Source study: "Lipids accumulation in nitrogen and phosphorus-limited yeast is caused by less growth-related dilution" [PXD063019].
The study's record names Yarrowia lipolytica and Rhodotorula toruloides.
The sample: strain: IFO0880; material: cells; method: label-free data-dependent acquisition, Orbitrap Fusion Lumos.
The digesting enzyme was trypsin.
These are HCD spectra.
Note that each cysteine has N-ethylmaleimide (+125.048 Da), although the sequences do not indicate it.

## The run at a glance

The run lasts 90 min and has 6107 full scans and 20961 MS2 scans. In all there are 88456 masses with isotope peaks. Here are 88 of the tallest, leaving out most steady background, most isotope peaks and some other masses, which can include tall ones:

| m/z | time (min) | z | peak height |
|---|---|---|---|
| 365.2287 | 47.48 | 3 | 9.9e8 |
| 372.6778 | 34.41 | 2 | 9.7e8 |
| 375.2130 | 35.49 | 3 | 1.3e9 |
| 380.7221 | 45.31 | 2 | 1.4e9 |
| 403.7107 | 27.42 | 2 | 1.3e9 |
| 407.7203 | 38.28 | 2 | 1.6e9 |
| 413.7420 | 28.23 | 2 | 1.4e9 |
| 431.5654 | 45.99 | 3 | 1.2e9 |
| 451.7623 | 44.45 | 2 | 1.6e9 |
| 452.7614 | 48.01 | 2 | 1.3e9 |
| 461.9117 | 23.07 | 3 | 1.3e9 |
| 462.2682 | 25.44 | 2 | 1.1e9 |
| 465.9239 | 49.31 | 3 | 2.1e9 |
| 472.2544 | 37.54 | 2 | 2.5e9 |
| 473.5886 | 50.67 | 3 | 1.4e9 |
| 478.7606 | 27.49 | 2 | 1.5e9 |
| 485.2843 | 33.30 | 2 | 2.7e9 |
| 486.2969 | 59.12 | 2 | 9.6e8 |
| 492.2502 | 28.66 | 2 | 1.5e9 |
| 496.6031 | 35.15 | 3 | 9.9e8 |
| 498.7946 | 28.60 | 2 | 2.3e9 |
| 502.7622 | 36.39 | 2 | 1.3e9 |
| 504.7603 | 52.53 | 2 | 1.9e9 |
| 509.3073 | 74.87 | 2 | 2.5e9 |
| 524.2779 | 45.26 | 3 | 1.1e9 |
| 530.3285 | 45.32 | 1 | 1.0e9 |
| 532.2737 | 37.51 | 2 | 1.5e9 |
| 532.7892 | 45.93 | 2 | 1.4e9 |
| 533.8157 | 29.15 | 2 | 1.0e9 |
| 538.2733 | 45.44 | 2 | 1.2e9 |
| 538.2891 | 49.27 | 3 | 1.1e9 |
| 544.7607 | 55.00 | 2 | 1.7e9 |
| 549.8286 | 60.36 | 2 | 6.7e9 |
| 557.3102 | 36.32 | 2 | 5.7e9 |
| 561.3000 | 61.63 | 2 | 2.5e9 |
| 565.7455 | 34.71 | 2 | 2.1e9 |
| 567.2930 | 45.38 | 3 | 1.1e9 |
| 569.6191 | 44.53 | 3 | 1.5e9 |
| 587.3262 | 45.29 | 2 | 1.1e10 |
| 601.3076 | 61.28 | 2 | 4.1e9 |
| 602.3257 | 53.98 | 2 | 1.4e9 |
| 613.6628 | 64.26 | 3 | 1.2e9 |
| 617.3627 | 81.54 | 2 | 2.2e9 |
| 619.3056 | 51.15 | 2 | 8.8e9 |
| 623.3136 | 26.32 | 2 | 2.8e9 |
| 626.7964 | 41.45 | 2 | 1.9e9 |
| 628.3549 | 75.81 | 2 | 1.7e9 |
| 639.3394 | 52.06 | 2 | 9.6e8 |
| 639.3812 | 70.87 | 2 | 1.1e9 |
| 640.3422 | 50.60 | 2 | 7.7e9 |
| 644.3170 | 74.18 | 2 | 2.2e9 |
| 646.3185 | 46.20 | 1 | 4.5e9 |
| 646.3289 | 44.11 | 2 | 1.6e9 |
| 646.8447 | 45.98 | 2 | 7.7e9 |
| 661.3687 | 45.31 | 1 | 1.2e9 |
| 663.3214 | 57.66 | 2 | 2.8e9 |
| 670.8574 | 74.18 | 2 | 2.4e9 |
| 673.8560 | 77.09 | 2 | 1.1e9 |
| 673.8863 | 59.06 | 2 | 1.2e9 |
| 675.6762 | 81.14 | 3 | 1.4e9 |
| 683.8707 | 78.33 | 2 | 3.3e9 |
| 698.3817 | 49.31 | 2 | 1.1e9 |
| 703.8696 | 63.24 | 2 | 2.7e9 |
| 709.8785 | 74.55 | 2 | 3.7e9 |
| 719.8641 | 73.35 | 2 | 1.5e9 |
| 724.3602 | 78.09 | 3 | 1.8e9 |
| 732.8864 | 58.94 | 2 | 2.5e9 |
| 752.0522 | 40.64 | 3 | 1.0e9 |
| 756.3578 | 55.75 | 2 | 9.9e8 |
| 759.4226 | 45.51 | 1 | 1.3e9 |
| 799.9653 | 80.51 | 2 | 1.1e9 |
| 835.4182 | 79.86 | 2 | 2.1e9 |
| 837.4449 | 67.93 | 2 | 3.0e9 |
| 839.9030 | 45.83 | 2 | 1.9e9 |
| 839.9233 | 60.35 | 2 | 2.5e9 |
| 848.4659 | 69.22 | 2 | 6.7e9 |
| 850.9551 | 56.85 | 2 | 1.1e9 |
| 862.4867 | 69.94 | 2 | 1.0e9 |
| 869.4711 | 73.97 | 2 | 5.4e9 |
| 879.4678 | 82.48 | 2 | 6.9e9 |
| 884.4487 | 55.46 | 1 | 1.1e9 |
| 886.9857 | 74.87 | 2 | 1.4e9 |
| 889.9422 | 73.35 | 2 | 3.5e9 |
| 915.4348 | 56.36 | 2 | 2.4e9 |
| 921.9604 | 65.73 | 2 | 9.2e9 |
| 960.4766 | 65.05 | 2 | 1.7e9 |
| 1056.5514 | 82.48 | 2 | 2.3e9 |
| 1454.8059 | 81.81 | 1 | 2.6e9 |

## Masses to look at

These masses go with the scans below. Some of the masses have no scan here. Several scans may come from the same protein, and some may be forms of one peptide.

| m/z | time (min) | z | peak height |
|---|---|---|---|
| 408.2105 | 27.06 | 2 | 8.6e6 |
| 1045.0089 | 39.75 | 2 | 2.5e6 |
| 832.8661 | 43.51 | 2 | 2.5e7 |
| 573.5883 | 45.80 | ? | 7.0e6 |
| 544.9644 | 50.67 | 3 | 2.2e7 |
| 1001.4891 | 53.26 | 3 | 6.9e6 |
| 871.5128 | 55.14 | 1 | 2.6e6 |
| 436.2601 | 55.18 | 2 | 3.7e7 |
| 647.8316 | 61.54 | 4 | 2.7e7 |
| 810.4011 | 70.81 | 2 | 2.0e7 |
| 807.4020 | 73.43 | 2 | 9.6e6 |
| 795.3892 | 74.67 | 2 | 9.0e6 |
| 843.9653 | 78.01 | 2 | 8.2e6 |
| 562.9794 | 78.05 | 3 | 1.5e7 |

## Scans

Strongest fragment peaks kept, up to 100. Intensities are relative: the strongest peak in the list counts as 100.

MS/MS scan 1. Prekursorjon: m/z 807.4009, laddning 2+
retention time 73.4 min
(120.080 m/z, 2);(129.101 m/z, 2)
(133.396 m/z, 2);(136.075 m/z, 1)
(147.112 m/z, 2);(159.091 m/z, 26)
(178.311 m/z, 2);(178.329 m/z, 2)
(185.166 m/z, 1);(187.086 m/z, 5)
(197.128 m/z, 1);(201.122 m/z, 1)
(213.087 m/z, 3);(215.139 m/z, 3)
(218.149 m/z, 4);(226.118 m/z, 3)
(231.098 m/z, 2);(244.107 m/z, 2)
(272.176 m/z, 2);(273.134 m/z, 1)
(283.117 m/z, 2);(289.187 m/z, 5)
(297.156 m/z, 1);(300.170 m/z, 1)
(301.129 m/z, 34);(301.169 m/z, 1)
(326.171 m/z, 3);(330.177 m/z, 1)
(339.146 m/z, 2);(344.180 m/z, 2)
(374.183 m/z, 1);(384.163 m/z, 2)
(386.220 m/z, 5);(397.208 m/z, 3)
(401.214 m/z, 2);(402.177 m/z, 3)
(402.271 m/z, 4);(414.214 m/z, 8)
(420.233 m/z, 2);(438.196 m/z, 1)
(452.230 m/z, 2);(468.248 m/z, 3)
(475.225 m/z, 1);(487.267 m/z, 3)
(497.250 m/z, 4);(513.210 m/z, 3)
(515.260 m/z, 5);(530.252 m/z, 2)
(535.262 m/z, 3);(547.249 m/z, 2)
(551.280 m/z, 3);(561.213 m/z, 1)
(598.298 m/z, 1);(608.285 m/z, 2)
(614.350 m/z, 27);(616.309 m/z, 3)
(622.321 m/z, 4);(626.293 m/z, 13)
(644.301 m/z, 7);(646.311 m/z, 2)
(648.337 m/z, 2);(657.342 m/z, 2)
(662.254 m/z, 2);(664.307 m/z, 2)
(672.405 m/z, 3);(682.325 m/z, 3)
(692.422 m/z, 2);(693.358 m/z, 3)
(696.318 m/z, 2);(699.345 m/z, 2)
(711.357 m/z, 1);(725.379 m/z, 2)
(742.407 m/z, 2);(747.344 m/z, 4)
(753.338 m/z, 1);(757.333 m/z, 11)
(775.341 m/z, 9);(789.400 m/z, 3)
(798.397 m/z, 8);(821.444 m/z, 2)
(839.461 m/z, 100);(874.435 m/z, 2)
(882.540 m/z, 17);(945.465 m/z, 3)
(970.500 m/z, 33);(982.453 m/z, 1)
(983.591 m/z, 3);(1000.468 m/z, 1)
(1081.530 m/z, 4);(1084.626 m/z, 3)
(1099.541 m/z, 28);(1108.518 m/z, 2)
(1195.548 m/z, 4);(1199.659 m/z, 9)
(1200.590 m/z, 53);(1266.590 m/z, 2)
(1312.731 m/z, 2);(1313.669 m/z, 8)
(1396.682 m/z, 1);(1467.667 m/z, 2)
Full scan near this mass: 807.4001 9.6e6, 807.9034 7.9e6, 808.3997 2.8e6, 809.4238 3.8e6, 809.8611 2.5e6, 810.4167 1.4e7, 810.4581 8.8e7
Peaks accounted for: 147.11 -> y1+ +K | 218.15 -> y2+ +A | 289.19 -> y3+ +A | 402.27 -> y4+ +L | 614.35 -> y6+ +PD | 742.41 -> y7+ +Q | 839.46 -> y8+ +P | 420.23 -> y8++ | 970.50 -> y9+ +M | 1099.54 -> y10+ +E | 1200.59 -> y11+ +T | 1313.67 -> y12+ +L | 657.34 -> y12++ | 301.13 -> b3+ +GGW | 414.21 -> b4+ +L | 515.26 -> b5+ +T | 644.30 -> b6+ +E | 775.34 -> b7+ +M | 129.10 -> y1-H2O+ | 201.12 -> y2-NH3+ | 725.38 -> y7-NH3+ | 821.44 -> y8-H2O+ | 1081.53 -> y10-H2O+ | 648.34 -> y12-H2O++ | 283.12 -> b3-H2O+ | 497.25 -> b5-H2O+ | 626.29 -> b6-H2O+ | 757.33 -> b7-H2O+ | 982.45 -> b9-H2O+ | 273.13 -> a3+ | 386.22 -> a4+ | 487.27 -> a5+ | 616.31 -> a6+ | 747.34 -> a7+ | 798.40 -> p-H2O++ | 197.13 -> int. LT-H2O | 213.09 -> int. PD | 215.14 -> int. LT | 226.12 -> int. PQ | 231.10 -> int. TE | 244.11 -> int. GW | 272.18 -> int. WL-CO | 300.17 -> int. WL | 326.17 -> int. PDL | 344.18 -> int. LTE | 397.21 -> int. PDLA | 401.21 -> int. WLT | 438.20 -> int. PQPD | 468.25 -> int. PDLAA | 475.23 -> int. LTEM | 551.28 -> int. PQPDL | 622.32 -> int. PQPDLA | 159.09 -> imm. W
Match: GGWLTEMPQPDLAAK, 99%
Looks chimeric with: LSFASYADLVNEER (2+), giving 547.25 -> y4+ | 646.31 -> y5+ | 945.47 -> y8+ | 1108.52 -> y9+ | 1266.59 -> y11+

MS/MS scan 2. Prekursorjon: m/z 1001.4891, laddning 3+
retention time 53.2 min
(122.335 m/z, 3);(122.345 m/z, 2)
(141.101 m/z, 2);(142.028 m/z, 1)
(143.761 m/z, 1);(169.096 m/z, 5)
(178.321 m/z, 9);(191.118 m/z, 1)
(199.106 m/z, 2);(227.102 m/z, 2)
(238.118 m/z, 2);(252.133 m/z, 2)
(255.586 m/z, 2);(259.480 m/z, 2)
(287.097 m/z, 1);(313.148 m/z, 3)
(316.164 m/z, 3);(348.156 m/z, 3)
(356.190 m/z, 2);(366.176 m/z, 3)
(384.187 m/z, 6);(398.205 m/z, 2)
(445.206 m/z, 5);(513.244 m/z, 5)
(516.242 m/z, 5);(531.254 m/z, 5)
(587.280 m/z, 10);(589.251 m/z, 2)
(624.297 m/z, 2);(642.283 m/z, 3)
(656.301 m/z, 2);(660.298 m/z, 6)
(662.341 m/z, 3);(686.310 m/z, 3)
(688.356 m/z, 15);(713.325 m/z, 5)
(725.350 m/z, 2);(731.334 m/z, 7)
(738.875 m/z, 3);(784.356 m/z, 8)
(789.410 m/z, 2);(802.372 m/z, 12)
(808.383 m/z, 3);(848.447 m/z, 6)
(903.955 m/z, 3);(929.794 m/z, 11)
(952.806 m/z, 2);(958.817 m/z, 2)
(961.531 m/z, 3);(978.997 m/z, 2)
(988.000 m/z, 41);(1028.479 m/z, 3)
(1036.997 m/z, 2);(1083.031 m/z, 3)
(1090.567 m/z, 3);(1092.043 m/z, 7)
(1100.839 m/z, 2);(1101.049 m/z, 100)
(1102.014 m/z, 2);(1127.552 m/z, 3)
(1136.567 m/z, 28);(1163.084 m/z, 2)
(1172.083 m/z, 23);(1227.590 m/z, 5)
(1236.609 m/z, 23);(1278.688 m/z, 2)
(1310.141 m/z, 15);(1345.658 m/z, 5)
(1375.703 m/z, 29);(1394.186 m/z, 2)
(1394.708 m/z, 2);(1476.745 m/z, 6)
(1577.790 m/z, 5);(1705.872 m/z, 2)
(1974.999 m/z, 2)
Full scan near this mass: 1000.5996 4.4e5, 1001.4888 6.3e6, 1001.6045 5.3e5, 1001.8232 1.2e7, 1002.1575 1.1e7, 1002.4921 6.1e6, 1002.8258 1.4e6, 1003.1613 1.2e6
Peaks accounted for: 662.34 -> y5+ | 848.45 -> y7+ +SV | 961.53 -> y8+ +I | 1090.57 -> y9+ +E | 1375.70 -> y12+ +PST | 688.36 -> y12++ | 1476.75 -> y13+ +T | 738.88 -> y13++ | 1577.79 -> y14+ +T | 789.41 -> y14++ | 1705.87 -> y15+ +Q | 903.96 -> y16++ +T | 1975.00 -> y18+ +PA | 988.00 -> y18++ | 1101.05 -> y20++ +PE | 1136.57 -> y21++ +A | 1172.08 -> y22++ +A | 1236.61 -> y23++ +E | 1310.14 -> y24++ +F | 1345.66 -> y25++ +A | 1394.19 -> y26++ +P | 929.79 -> y26+++ | 313.15 -> b4+ | 384.19 -> b5+ +A | 531.25 -> b6+ +F | 660.30 -> b7+ +E | 731.33 -> b8+ +A | 802.37 -> b9+ +A | 979.00 -> y18-H2O++ | 1092.04 -> y20-H2O++ | 1127.55 -> y21-H2O++ | 1163.08 -> y22-H2O++ | 1227.59 -> y23-H2O++ | 366.18 -> b5-H2O+ | 513.24 -> b6-H2O+ | 642.28 -> b7-H2O+ | 713.33 -> b8-H2O+ | 784.36 -> b9-H2O+ | 356.19 -> a5+ | 141.10 -> int. PA-CO | 169.10 -> int. PA | 199.11 -> int. TP | 227.10 -> int. PE | 316.16 -> int. PAF | 348.16 -> int. AFE | 398.21 -> int. PATQ | 445.21 -> int. PAFE | 516.24 -> int. ETER | 587.28 -> int. PAFEAA | 624.30 -> int. PEPATQ
Match: AGSPAFEAAPEPATQTTPSTEISVETERK, 99%

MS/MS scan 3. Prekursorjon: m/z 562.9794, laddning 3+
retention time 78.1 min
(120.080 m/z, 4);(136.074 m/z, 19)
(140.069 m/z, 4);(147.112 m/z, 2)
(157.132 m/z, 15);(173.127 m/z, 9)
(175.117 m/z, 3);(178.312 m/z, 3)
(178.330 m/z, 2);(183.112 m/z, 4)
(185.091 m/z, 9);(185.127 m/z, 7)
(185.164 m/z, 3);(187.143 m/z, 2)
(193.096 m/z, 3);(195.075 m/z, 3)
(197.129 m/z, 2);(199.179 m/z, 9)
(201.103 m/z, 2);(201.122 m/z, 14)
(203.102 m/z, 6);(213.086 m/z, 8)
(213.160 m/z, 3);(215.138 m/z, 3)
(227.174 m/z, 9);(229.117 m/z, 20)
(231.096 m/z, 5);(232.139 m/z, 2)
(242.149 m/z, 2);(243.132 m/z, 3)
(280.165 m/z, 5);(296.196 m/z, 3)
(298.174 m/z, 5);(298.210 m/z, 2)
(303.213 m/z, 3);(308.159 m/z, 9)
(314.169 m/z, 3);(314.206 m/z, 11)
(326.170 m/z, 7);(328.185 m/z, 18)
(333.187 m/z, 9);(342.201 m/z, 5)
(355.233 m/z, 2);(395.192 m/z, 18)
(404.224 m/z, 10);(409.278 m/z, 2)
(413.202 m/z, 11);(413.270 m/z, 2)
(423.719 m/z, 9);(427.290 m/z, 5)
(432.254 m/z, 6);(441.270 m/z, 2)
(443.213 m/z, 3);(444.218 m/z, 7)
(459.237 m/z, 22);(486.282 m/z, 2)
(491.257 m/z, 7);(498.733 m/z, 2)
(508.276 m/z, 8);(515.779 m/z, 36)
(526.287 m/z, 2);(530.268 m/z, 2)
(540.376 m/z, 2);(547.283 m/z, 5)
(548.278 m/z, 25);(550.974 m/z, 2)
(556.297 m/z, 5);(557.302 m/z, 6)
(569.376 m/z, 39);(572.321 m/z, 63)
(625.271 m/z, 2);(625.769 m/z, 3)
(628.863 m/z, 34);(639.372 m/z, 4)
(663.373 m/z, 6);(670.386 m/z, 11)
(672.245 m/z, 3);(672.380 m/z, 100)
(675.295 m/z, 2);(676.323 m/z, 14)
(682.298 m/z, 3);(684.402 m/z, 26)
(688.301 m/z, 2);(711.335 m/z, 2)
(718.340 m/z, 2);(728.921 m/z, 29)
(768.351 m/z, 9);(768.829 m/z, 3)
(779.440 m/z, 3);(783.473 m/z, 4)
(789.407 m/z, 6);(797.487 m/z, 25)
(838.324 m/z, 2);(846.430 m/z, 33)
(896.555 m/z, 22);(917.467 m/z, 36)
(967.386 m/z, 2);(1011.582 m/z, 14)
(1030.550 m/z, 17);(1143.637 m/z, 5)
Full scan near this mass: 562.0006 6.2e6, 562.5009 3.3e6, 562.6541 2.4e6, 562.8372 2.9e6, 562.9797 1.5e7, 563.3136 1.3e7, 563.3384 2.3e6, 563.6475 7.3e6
Peaks accounted for: 147.11 -> y1+ +K | 303.21 -> y2+ +R | 432.25 -> y3+ +E | 547.28 -> y4+ +D | 676.32 -> y5+ +E | 789.41 -> y6+ +I | 846.43 -> y7+ +G | 423.72 -> y7++ | 917.47 -> y8+ +A | 459.24 -> y8++ | 1030.55 -> y9+ +L | 515.78 -> y9++ | 1143.64 -> y10+ +L | 572.32 -> y10++ | 628.86 -> y11++ +L | 672.38 -> y12++ +S | 728.92 -> y13++ +I | 486.28 -> y13+++ | 779.44 -> y14++ +T | 231.10 -> b2+ +ET | 663.37 -> y12-H2O++ | 213.09 -> b2-H2O+ | 326.17 -> b3-H2O+ | 413.20 -> b4-H2O+ | 526.29 -> b5-H2O+ | 639.37 -> b6-H2O+ | 203.10 -> a2+ | 557.30 -> p-NH3+++ | 157.13 -> int. LA-CO | 173.13 -> int. IS-CO | 183.11 -> int. IS-H2O | 185.13 -> int. LA | 187.14 -> int. TI-CO | 197.13 -> int. TI-H2O | 199.18 -> int. LL-CO | 201.12 -> int. IS | 215.14 -> int. TI | 227.17 -> int. LL | 242.15 -> int. LAG | 243.13 -> int. IE | 296.20 -> int. ISL-H2O | 298.21 -> int. LLA | 314.21 -> int. ISL | 355.23 -> int. LLAG | 427.29 -> int. ISLL
Match: ETISLLLAGIEDERK, 99%

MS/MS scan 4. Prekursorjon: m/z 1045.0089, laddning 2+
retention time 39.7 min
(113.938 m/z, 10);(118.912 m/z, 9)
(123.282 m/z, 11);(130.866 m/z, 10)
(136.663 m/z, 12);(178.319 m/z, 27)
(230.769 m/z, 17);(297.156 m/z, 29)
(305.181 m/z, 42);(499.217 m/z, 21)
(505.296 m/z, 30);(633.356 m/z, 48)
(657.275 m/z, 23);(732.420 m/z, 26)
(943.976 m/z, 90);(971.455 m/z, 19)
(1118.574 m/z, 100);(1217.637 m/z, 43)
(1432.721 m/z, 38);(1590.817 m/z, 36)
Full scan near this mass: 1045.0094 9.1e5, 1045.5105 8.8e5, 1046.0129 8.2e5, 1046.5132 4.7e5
Peaks accounted for: 305.18 -> y3+ +ASK | 505.30 -> y5+ +TV | 633.36 -> y6+ +Q | 732.42 -> y7+ +V | 1118.57 -> y11+ | 1217.64 -> y12+ +V | 1432.72 -> y14+ +SQ | 1590.82 -> y16+ +GT | 943.98 -> y19++ +PAQ | 499.22 -> b5+ | 657.28 -> b7+ +GT | 971.46 -> b10+ +SQV | 297.16 -> int. PAQ
Match: DSPAQGTSQVSNNAVQTVASK, 90%

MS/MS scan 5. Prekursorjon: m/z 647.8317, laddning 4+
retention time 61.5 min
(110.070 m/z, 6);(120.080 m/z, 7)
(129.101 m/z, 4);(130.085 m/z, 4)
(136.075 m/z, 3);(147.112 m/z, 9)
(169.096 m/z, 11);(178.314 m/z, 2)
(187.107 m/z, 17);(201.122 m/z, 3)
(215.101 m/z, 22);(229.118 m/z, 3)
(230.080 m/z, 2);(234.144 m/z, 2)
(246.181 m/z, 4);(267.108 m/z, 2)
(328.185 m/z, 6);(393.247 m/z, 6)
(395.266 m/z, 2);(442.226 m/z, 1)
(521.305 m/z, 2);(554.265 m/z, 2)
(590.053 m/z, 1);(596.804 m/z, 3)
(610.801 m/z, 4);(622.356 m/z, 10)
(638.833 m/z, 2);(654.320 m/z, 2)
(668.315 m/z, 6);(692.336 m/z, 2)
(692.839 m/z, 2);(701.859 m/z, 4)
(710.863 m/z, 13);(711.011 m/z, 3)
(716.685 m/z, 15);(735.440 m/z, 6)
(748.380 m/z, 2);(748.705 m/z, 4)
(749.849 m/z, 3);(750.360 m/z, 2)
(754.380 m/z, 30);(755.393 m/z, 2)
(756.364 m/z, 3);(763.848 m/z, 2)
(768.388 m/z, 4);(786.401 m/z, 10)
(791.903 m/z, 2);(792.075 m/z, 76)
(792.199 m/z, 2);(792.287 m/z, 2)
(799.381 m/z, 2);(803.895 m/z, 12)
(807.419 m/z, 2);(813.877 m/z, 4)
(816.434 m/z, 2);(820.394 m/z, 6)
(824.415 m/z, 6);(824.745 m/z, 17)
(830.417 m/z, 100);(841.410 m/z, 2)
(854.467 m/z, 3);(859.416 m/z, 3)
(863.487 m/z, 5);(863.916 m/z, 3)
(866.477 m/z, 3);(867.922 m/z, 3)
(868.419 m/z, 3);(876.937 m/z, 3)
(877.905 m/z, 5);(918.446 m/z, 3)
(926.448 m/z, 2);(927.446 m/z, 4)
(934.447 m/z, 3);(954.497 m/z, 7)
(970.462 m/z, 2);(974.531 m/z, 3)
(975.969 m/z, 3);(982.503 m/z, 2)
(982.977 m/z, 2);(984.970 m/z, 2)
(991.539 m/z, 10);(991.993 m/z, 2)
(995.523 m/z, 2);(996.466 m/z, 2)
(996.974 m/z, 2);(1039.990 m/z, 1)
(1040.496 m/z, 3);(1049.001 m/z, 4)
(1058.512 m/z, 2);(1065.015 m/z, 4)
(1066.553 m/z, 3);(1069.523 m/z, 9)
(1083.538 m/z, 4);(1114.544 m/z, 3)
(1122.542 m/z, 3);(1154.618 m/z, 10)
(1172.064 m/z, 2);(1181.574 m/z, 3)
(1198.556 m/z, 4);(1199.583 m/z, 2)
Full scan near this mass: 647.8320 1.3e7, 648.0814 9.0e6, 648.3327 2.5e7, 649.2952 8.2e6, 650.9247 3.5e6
Peaks accounted for: 147.11 -> y1+ +K | 246.18 -> y2+ +V | 393.25 -> y3+ +F | 521.31 -> y4+ +Q | 622.36 -> y5+ +T | 735.44 -> y6+ +I | 863.49 -> y7+ +Q | 991.54 -> y8+ +Q | 1154.62 -> y9+ +Y | 710.86 -> y11++ +EH | 768.39 -> y12++ +D | 803.90 -> y13++ +A | 867.92 -> y14++ +Q | 996.47 -> y16++ +EQ | 716.69 -> y17+++ +R | 754.38 -> y18+++ +I | 792.08 -> y19+++ +L | 830.42 -> y20+++ +D | 215.10 -> b2+ +VD | 328.19 -> b3+ +L | 854.47 -> b7+ | 799.38 -> b13++ | 927.45 -> b15++ +QQ | 1172.06 -> b19++ | 129.10 -> y1-H2O+ | 130.09 -> y1-NH3+ | 974.53 -> y8-NH3+ | 701.86 -> y11-H2O++ | 859.42 -> y14-NH3++ | 1122.54 -> y18-NH3++ | 918.45 -> b15-H2O++ | 187.11 -> a2+ | 201.12 -> int. DL-CO | 229.12 -> int. DL | 267.11 -> int. EH | 110.07 -> imm. H | 120.08 -> imm. F | 136.08 -> imm. Y | 868.42 -> y14++ M+1 | 996.97 -> y16++ M+1
Match: VDLIREQQADEHYQQITQFVK, 99%

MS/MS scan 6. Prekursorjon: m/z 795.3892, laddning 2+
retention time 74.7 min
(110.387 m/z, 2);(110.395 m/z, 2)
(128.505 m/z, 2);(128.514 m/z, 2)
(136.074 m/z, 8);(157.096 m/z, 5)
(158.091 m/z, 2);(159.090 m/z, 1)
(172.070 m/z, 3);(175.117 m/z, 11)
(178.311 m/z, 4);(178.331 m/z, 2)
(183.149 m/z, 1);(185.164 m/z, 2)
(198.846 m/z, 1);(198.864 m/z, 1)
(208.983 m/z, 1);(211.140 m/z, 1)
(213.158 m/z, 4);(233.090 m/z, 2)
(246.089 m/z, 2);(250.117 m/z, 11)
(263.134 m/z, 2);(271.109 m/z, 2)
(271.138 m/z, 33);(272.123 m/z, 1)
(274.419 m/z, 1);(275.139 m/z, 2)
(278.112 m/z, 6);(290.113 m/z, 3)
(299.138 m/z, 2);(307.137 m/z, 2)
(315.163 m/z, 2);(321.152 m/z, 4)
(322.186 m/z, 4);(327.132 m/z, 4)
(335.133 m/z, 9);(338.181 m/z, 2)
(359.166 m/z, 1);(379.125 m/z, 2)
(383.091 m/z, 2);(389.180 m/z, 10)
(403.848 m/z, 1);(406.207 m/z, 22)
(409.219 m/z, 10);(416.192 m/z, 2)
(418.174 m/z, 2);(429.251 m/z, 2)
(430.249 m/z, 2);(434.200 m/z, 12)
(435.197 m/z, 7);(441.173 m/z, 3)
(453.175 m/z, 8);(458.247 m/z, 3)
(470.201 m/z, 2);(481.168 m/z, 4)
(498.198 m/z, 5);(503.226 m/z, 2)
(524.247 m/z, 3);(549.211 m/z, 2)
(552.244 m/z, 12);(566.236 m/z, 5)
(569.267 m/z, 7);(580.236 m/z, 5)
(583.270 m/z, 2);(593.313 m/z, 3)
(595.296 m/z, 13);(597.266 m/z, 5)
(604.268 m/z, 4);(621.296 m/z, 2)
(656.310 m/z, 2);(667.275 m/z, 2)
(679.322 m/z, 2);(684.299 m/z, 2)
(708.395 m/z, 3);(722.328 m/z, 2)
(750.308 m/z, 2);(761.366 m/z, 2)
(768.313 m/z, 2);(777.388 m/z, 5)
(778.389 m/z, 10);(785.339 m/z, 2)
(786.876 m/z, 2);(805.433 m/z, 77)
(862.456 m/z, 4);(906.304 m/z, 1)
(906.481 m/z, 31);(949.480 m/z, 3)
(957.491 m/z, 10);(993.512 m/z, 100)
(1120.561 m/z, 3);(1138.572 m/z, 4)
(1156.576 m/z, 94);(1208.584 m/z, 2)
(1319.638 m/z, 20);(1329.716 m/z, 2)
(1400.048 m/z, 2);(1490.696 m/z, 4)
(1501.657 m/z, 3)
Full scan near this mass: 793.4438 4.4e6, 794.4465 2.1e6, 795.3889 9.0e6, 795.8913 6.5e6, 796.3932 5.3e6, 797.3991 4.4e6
Peaks accounted for: 175.12 -> y1+ +R | 322.19 -> y2+ +F | 409.22 -> y3+ +S | 595.30 -> y4+ +W | 805.43 -> y6+ +PI | 906.48 -> y7+ +T | 993.51 -> y8+ +S | 1156.58 -> y9+ +Y | 1319.64 -> y10+ +Y | 1490.70 -> y12+ +GN | 157.10 -> b2+ +VG | 271.14 -> b3+ +N | 434.20 -> b4+ +Y | 597.27 -> b5+ +Y | 684.30 -> b6+ +S | 785.34 -> b7+ +T | 158.09 -> y1-NH3+ | 1138.57 -> y9-H2O+ | 416.19 -> b4-H2O+ | 580.24 -> b5-NH3+ | 667.28 -> b6-NH3+ | 768.31 -> b7-NH3+ | 406.21 -> a4+ | 569.27 -> a5+ | 786.88 -> p-NH3++ | 172.07 -> int. GN | 250.12 -> int. NY-CO | 278.11 -> int. NY | 299.14 -> int. YY-CO | 327.13 -> int. YY | 335.13 -> int. GNY | 441.17 -> int. NYY | 498.20 -> int. GNYY | 136.07 -> imm. Y | 159.09 -> imm. W
Match: VGNYYSTPIWSFR, 99%

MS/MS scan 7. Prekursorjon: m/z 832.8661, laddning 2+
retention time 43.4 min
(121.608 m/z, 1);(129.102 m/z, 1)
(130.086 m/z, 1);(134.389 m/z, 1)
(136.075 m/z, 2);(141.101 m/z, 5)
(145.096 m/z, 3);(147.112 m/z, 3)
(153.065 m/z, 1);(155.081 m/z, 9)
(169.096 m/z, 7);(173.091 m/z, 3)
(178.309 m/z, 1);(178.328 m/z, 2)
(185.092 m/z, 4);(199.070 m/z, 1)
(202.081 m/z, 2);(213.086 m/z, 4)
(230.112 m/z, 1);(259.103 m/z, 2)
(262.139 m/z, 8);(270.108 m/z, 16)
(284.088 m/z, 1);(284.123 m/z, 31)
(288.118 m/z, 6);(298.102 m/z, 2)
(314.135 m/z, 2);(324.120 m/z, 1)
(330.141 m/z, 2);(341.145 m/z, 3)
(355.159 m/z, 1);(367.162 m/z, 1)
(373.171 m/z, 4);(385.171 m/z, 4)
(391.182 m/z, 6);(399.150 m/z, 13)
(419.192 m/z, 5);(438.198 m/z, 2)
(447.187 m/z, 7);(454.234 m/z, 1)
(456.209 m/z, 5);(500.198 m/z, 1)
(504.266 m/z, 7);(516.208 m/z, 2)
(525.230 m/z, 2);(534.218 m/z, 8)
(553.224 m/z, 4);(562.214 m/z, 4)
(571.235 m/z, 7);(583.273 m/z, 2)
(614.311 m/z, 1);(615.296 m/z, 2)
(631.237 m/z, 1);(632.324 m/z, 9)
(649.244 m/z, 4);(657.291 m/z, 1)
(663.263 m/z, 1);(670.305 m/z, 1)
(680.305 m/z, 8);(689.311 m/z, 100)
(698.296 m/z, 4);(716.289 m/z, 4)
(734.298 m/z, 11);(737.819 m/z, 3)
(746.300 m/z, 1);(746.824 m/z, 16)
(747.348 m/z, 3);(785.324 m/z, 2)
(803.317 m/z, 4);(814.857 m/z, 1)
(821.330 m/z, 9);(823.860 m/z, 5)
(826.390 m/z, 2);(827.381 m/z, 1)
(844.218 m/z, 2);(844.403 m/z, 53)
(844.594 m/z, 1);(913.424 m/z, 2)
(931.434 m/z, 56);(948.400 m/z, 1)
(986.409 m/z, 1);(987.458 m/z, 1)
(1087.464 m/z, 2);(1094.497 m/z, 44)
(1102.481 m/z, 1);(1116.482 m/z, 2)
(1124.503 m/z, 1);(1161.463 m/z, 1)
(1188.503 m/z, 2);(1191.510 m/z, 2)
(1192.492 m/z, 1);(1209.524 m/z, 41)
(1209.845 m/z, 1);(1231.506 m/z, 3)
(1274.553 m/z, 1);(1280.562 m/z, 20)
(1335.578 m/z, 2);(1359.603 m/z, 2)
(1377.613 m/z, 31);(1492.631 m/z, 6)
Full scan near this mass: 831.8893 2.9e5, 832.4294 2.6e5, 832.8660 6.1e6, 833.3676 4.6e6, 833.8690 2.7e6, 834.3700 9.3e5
Peaks accounted for: 147.11 -> y1+ +K | 262.14 -> y2+ +D | 391.18 -> y3+ +E | 504.27 -> y4+ +L | 632.32 -> y5+ +Q | 747.35 -> y6+ +D | 844.40 -> y7+ +P | 931.43 -> y8+ +S | 1094.50 -> y9+ +Y | 1209.52 -> y10+ +D | 1280.56 -> y11+ +A | 1377.61 -> y12+ +P | 689.31 -> y12++ | 1492.63 -> y13+ +D | 746.82 -> y13++ | 173.09 -> b2+ +AT | 288.12 -> b3+ +D | 385.17 -> b4+ +P | 456.21 -> b5+ +A | 571.24 -> b6+ +D | 734.30 -> b7+ +Y | 821.33 -> b8+ +S | 1161.46 -> b11+ +PDQ | 1274.55 -> b12+ +L | 129.10 -> y1-H2O+ | 130.09 -> y1-NH3+ | 373.17 -> y3-H2O+ | 614.31 -> y5-H2O+ | 615.30 -> y5-NH3+ | 826.39 -> y7-H2O+ | 827.38 -> y7-NH3+ | 913.42 -> y8-H2O+ | 1191.51 -> y10-H2O+ | 1192.49 -> y10-NH3+ | 1359.60 -> y12-H2O+ | 680.31 -> y12-H2O++ | 737.82 -> y13-H2O++ | 155.08 -> b2-H2O+ | 270.11 -> b3-H2O+ | 367.16 -> b4-H2O+ | 438.20 -> b5-H2O+ | 553.22 -> b6-H2O+ | 716.29 -> b7-H2O+ | 803.32 -> b8-H2O+ | 145.10 -> a2+ | 823.86 -> p-H2O++ | 141.10 -> int. PA-CO | 169.10 -> int. PA | 185.09 -> int. SP | 213.09 -> int. DP | 284.12 -> int. DPA | 314.14 -> int. TDP | 341.15 -> int. PDQ | 399.15 -> int. DPAD | 447.19 -> int. PADY | 534.22 -> int. PADYS | 583.27 -> int. PDQLE | 698.30 -> int. PDQLED | 136.08 -> imm. Y
Match: ATDPADYSPDQLEDK, 99%

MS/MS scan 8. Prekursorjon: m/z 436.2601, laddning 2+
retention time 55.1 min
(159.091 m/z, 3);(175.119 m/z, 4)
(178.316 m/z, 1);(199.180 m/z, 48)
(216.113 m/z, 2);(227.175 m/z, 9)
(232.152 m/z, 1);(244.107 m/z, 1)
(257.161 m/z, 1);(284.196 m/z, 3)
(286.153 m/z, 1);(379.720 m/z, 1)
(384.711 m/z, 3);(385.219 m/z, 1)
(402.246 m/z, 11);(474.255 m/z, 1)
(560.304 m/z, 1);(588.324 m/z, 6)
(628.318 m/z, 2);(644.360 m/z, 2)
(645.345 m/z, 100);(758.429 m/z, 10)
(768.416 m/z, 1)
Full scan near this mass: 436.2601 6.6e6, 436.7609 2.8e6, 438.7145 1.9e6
Peaks accounted for: 175.12 -> y1+ +R | 402.25 -> y4+ +GAV | 588.32 -> y5+ +W | 645.35 -> y6+ +G | 758.43 -> y7+ +I | 379.72 -> y7++ | 227.18 -> b2+ +LI | 284.20 -> b3+ +G | 257.16 -> y2-NH3+ | 385.22 -> y4-NH3+ | 286.15 -> y5-NH3++ | 628.32 -> y6-NH3+ | 199.18 -> a2+ | 216.11 -> int. GW-CO | 244.11 -> int. GW | 159.09 -> imm. W
Match: LIGWGAVR, 99%

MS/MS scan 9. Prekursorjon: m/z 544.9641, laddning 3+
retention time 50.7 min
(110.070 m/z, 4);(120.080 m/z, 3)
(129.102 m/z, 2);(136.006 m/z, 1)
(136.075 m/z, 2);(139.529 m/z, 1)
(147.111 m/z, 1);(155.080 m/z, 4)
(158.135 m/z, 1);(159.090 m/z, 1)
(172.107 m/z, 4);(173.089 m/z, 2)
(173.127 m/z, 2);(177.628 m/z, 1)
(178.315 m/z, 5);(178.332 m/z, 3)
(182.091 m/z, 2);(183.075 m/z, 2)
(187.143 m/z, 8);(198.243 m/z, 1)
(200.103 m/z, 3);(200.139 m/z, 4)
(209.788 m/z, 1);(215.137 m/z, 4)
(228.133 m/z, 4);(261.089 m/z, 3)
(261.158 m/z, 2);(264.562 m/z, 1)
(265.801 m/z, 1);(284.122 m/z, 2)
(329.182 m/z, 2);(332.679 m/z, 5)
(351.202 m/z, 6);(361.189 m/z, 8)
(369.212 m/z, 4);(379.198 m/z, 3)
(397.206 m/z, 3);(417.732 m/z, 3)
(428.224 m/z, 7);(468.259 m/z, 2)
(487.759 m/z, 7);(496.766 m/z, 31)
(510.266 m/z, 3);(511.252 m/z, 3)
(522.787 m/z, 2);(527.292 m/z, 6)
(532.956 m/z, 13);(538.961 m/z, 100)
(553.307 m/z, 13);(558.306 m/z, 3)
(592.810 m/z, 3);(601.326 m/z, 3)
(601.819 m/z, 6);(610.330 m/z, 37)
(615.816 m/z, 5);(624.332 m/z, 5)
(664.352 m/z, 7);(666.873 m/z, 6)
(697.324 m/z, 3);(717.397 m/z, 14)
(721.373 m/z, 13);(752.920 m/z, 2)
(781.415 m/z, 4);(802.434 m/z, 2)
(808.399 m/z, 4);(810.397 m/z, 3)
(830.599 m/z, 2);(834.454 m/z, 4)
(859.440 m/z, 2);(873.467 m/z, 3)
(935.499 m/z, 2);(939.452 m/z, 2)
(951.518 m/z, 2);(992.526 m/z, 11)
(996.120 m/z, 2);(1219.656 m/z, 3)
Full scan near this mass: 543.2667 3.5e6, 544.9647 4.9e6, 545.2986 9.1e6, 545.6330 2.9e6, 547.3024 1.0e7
Peaks accounted for: 147.11 -> y1+ +K | 428.22 -> y4+ +AH[Oxidation]G | 527.29 -> y5+ +V | 664.35 -> y6+ +H | 332.68 -> y6++ | 721.37 -> y7+ +G | 361.19 -> y7++ | 834.45 -> y8+ +I | 417.73 -> y8++ | 935.50 -> y9+ +T | 468.26 -> y9++ | 992.53 -> y10+ +G | 496.77 -> y10++ | 553.31 -> y11++ +I | 1219.66 -> y12+ +N | 610.33 -> y12++ | 666.87 -> y13++ +I | 717.40 -> y14++ +T | 752.92 -> y15++ +A | 200.10 -> b2+ +QA | 129.10 -> y1-H2O+ | 487.76 -> y10-H2O++ | 601.33 -> y12-H2O++ | 601.82 -> y12-NH3++ | 182.09 -> b2-H2O+ | 183.08 -> b2-NH3+ | 284.12 -> b3-NH3+ | 397.21 -> b4-NH3+ | 510.27 -> b5-H2O+ | 511.25 -> b5-NH3+ | 624.33 -> b6-NH3+ | 781.42 -> b8-H2O+ | 951.52 -> b10-H2O+ | 172.11 -> a2+ | 538.96 -> p-H2O+++ | 187.14 -> int. TI-CO | 200.14 -> int. IN-CO | 215.14 -> int. TI | 228.13 -> int. IN | 329.18 -> int. TIN | 110.07 -> imm. H
Match: QATINIGTIGHVAH[Oxidation]GK, 70%; else anything else, 30%

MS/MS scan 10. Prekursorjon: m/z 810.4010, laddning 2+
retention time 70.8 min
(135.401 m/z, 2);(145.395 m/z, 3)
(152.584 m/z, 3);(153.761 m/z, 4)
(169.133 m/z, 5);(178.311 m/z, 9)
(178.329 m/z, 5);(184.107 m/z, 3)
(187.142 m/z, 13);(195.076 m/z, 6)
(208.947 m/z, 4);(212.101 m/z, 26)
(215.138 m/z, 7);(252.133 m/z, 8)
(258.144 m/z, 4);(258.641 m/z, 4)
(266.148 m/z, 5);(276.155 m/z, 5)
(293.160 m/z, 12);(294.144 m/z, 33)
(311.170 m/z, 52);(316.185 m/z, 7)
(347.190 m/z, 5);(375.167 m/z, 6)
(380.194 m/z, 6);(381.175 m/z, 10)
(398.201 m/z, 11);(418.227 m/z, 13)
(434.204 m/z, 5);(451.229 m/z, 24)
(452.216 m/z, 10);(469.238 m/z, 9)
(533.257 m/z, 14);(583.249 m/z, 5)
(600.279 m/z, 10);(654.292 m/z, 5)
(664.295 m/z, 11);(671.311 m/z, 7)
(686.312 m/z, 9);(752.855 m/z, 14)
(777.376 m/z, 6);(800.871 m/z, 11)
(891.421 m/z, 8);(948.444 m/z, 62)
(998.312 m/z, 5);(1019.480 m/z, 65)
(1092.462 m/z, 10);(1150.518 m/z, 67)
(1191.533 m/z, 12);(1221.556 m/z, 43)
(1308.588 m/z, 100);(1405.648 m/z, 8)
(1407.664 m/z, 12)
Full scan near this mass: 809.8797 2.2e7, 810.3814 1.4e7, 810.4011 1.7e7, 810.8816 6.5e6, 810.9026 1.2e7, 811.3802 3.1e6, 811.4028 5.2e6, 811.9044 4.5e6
Peaks accounted for: 375.17 -> y2+ +CK | 686.31 -> y5+ +PDV | 1092.46 -> y8+ +DYQ | 1191.53 -> y9+ +V | 1405.65 -> y11+ +TL | 215.14 -> b2+ +TI | 316.19 -> b3+ +T | 187.14 -> a2+
Match: TITLVDYQPDVCK, 90%
Looks chimeric with: NPVSAMAGNLMDAAEK (2+), giving 212.10 -> b2+ | 276.16 -> y2+ | 311.17 -> b3+ | 347.19 -> y3+ | 398.20 -> b4+ | 418.23 -> y4+ | 469.24 -> b5+ | 533.26 -> y5+ | 600.28 -> b6+ | 664.30 -> y6+ | 671.31 -> b7+ | 777.38 -> y7+ | 891.42 -> y8+ | 948.44 -> y9+ | 1019.48 -> y10+ | 1150.52 -> y11+ | 1221.56 -> y12+ | 1308.59 -> y13+

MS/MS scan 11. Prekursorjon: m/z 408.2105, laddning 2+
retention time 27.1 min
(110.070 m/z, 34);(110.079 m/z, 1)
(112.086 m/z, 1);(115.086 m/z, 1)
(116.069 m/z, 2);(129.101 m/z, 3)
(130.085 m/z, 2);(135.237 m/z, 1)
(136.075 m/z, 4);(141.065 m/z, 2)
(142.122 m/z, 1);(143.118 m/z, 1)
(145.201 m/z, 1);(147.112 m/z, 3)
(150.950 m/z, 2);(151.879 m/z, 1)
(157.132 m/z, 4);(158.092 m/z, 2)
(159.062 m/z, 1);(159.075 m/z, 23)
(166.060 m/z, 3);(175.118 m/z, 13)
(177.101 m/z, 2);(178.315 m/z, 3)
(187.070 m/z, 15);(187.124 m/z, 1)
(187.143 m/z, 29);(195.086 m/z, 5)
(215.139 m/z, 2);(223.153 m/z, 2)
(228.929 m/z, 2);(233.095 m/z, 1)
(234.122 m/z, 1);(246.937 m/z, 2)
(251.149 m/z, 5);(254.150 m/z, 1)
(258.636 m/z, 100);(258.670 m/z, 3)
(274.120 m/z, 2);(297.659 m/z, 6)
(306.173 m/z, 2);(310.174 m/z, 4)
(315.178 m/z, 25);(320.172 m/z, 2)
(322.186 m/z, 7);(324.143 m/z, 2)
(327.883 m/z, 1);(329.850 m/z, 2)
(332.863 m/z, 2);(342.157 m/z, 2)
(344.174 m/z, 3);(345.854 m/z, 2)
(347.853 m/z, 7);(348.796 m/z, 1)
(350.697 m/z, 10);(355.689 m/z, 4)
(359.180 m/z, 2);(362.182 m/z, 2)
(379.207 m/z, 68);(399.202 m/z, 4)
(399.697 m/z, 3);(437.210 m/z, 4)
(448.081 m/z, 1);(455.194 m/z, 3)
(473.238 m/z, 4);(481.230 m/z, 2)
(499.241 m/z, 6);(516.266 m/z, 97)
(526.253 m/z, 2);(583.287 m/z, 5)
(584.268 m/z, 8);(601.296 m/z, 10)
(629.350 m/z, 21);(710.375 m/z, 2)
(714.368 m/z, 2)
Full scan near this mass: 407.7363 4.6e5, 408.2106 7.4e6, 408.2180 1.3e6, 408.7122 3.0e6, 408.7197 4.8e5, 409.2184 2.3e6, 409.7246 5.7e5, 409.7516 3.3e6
Peaks accounted for: 175.12 -> y1+ +R | 322.19 -> y2+ +F | 379.21 -> y3+ +G | 516.27 -> y4+ +H | 258.64 -> y4++ | 629.35 -> y5+ +I | 315.18 -> y5++ | 350.70 -> y6++ +A | 187.07 -> b2+ +DA | 437.21 -> b4+ +IH | 158.09 -> y1-NH3+ | 362.18 -> y3-NH3+ | 499.24 -> y4-NH3+ | 159.08 -> a2+ | 399.20 -> p-H2O++ | 399.70 -> p-NH3++ | 195.09 -> int. HG | 223.15 -> int. IH-CO | 251.15 -> int. IH | 342.16 -> int. HGF | 110.07 -> imm. H | 112.09 -> imm. R-NH3
Match: DAIHGFR, 99%

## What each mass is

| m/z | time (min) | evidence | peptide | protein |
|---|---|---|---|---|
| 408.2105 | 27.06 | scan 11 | DAIHGFR | Peptide transporter MTD1 (A0A0K3CI67) |
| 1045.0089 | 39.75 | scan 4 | DSPAQGTSQVSNNAVQTVASK | Eukaryotic translation initiation factor 2 subunit gamma (A0A061B552) |
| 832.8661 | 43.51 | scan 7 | ATDPADYSPDQLEDK | Peptide transporter MTD1 (A0A0K3CI67) |
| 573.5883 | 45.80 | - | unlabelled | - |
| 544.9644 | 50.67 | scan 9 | QATINIGTIGHVAH[Oxidation]GK (uncertain) | Eukaryotic translation initiation factor 2 subunit gamma (A0A061B552), if the peptide is right |
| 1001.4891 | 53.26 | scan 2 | AGSPAFEAAPEPATQTTPSTEISVETERK | FGENESH: predicted gene_9.247 protein (A0A0K3CKQ9) |
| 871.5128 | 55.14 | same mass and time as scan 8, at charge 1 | LIGWGAVR | Eukaryotic translation initiation factor 2 subunit gamma (A0A061B552) |
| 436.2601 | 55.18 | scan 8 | LIGWGAVR | Eukaryotic translation initiation factor 2 subunit gamma (A0A061B552) |
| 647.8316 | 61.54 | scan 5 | VDLIREQQADEHYQQITQFVK | Eukaryotic translation initiation factor 2 subunit gamma (A0A061B552) |
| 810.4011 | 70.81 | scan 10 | TITLVDYQPDVCK | FGENESH: predicted gene_9.247 protein (A0A0K3CKQ9) |
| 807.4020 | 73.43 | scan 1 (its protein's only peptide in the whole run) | GGWLTEMPQPDLAAK | BY PROTMAP: gi|472583857|gb|EMS21473.1| two-component system, chemotaxis family, sensor kinase Cph1 [Rhodosporidium toruloides NP11] gi|647403657|emb|CDR49748.1| RHTO0S31e00738g1_1 [Rhodosporidium... (A0A0K3CR20) (rests on one peptide) |
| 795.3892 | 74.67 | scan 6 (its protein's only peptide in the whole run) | VGNYYSTPIWSFR | CWC16 protein (A0A2S9ZWQ9) (rests on one peptide) |
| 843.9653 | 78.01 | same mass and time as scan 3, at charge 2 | ETISLLLAGIEDERK | Nrap protein-domain containing protein (A0A0K3C608) |
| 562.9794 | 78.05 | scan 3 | ETISLLLAGIEDERK | Nrap protein-domain containing protein (A0A0K3C608) |

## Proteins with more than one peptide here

- Scans 2 and 10: 2 peptides of FGENESH: predicted gene_9.247 protein (FGENESH: predicted gene_9.247, A0A0K3CKQ9). These scans cover residues 493-521 and 1528-1540 of its 1656 residues.
- Scans 4, 5 and 8: 3 peptides of Eukaryotic translation initiation factor 2 subunit gamma (FGENESH: predicted gene_11.65, A0A061B552). These scans cover residues 25-45, 226-246 and 486-493 of its 503 residues. Scan 9 may belong here too.
- Scans 7 and 11: 2 peptides of Peptide transporter MTD1 (FGENESH: predicted gene_10.32, A0A0K3CI67). These scans cover residues 47-61 and 441-447 of its 775 residues.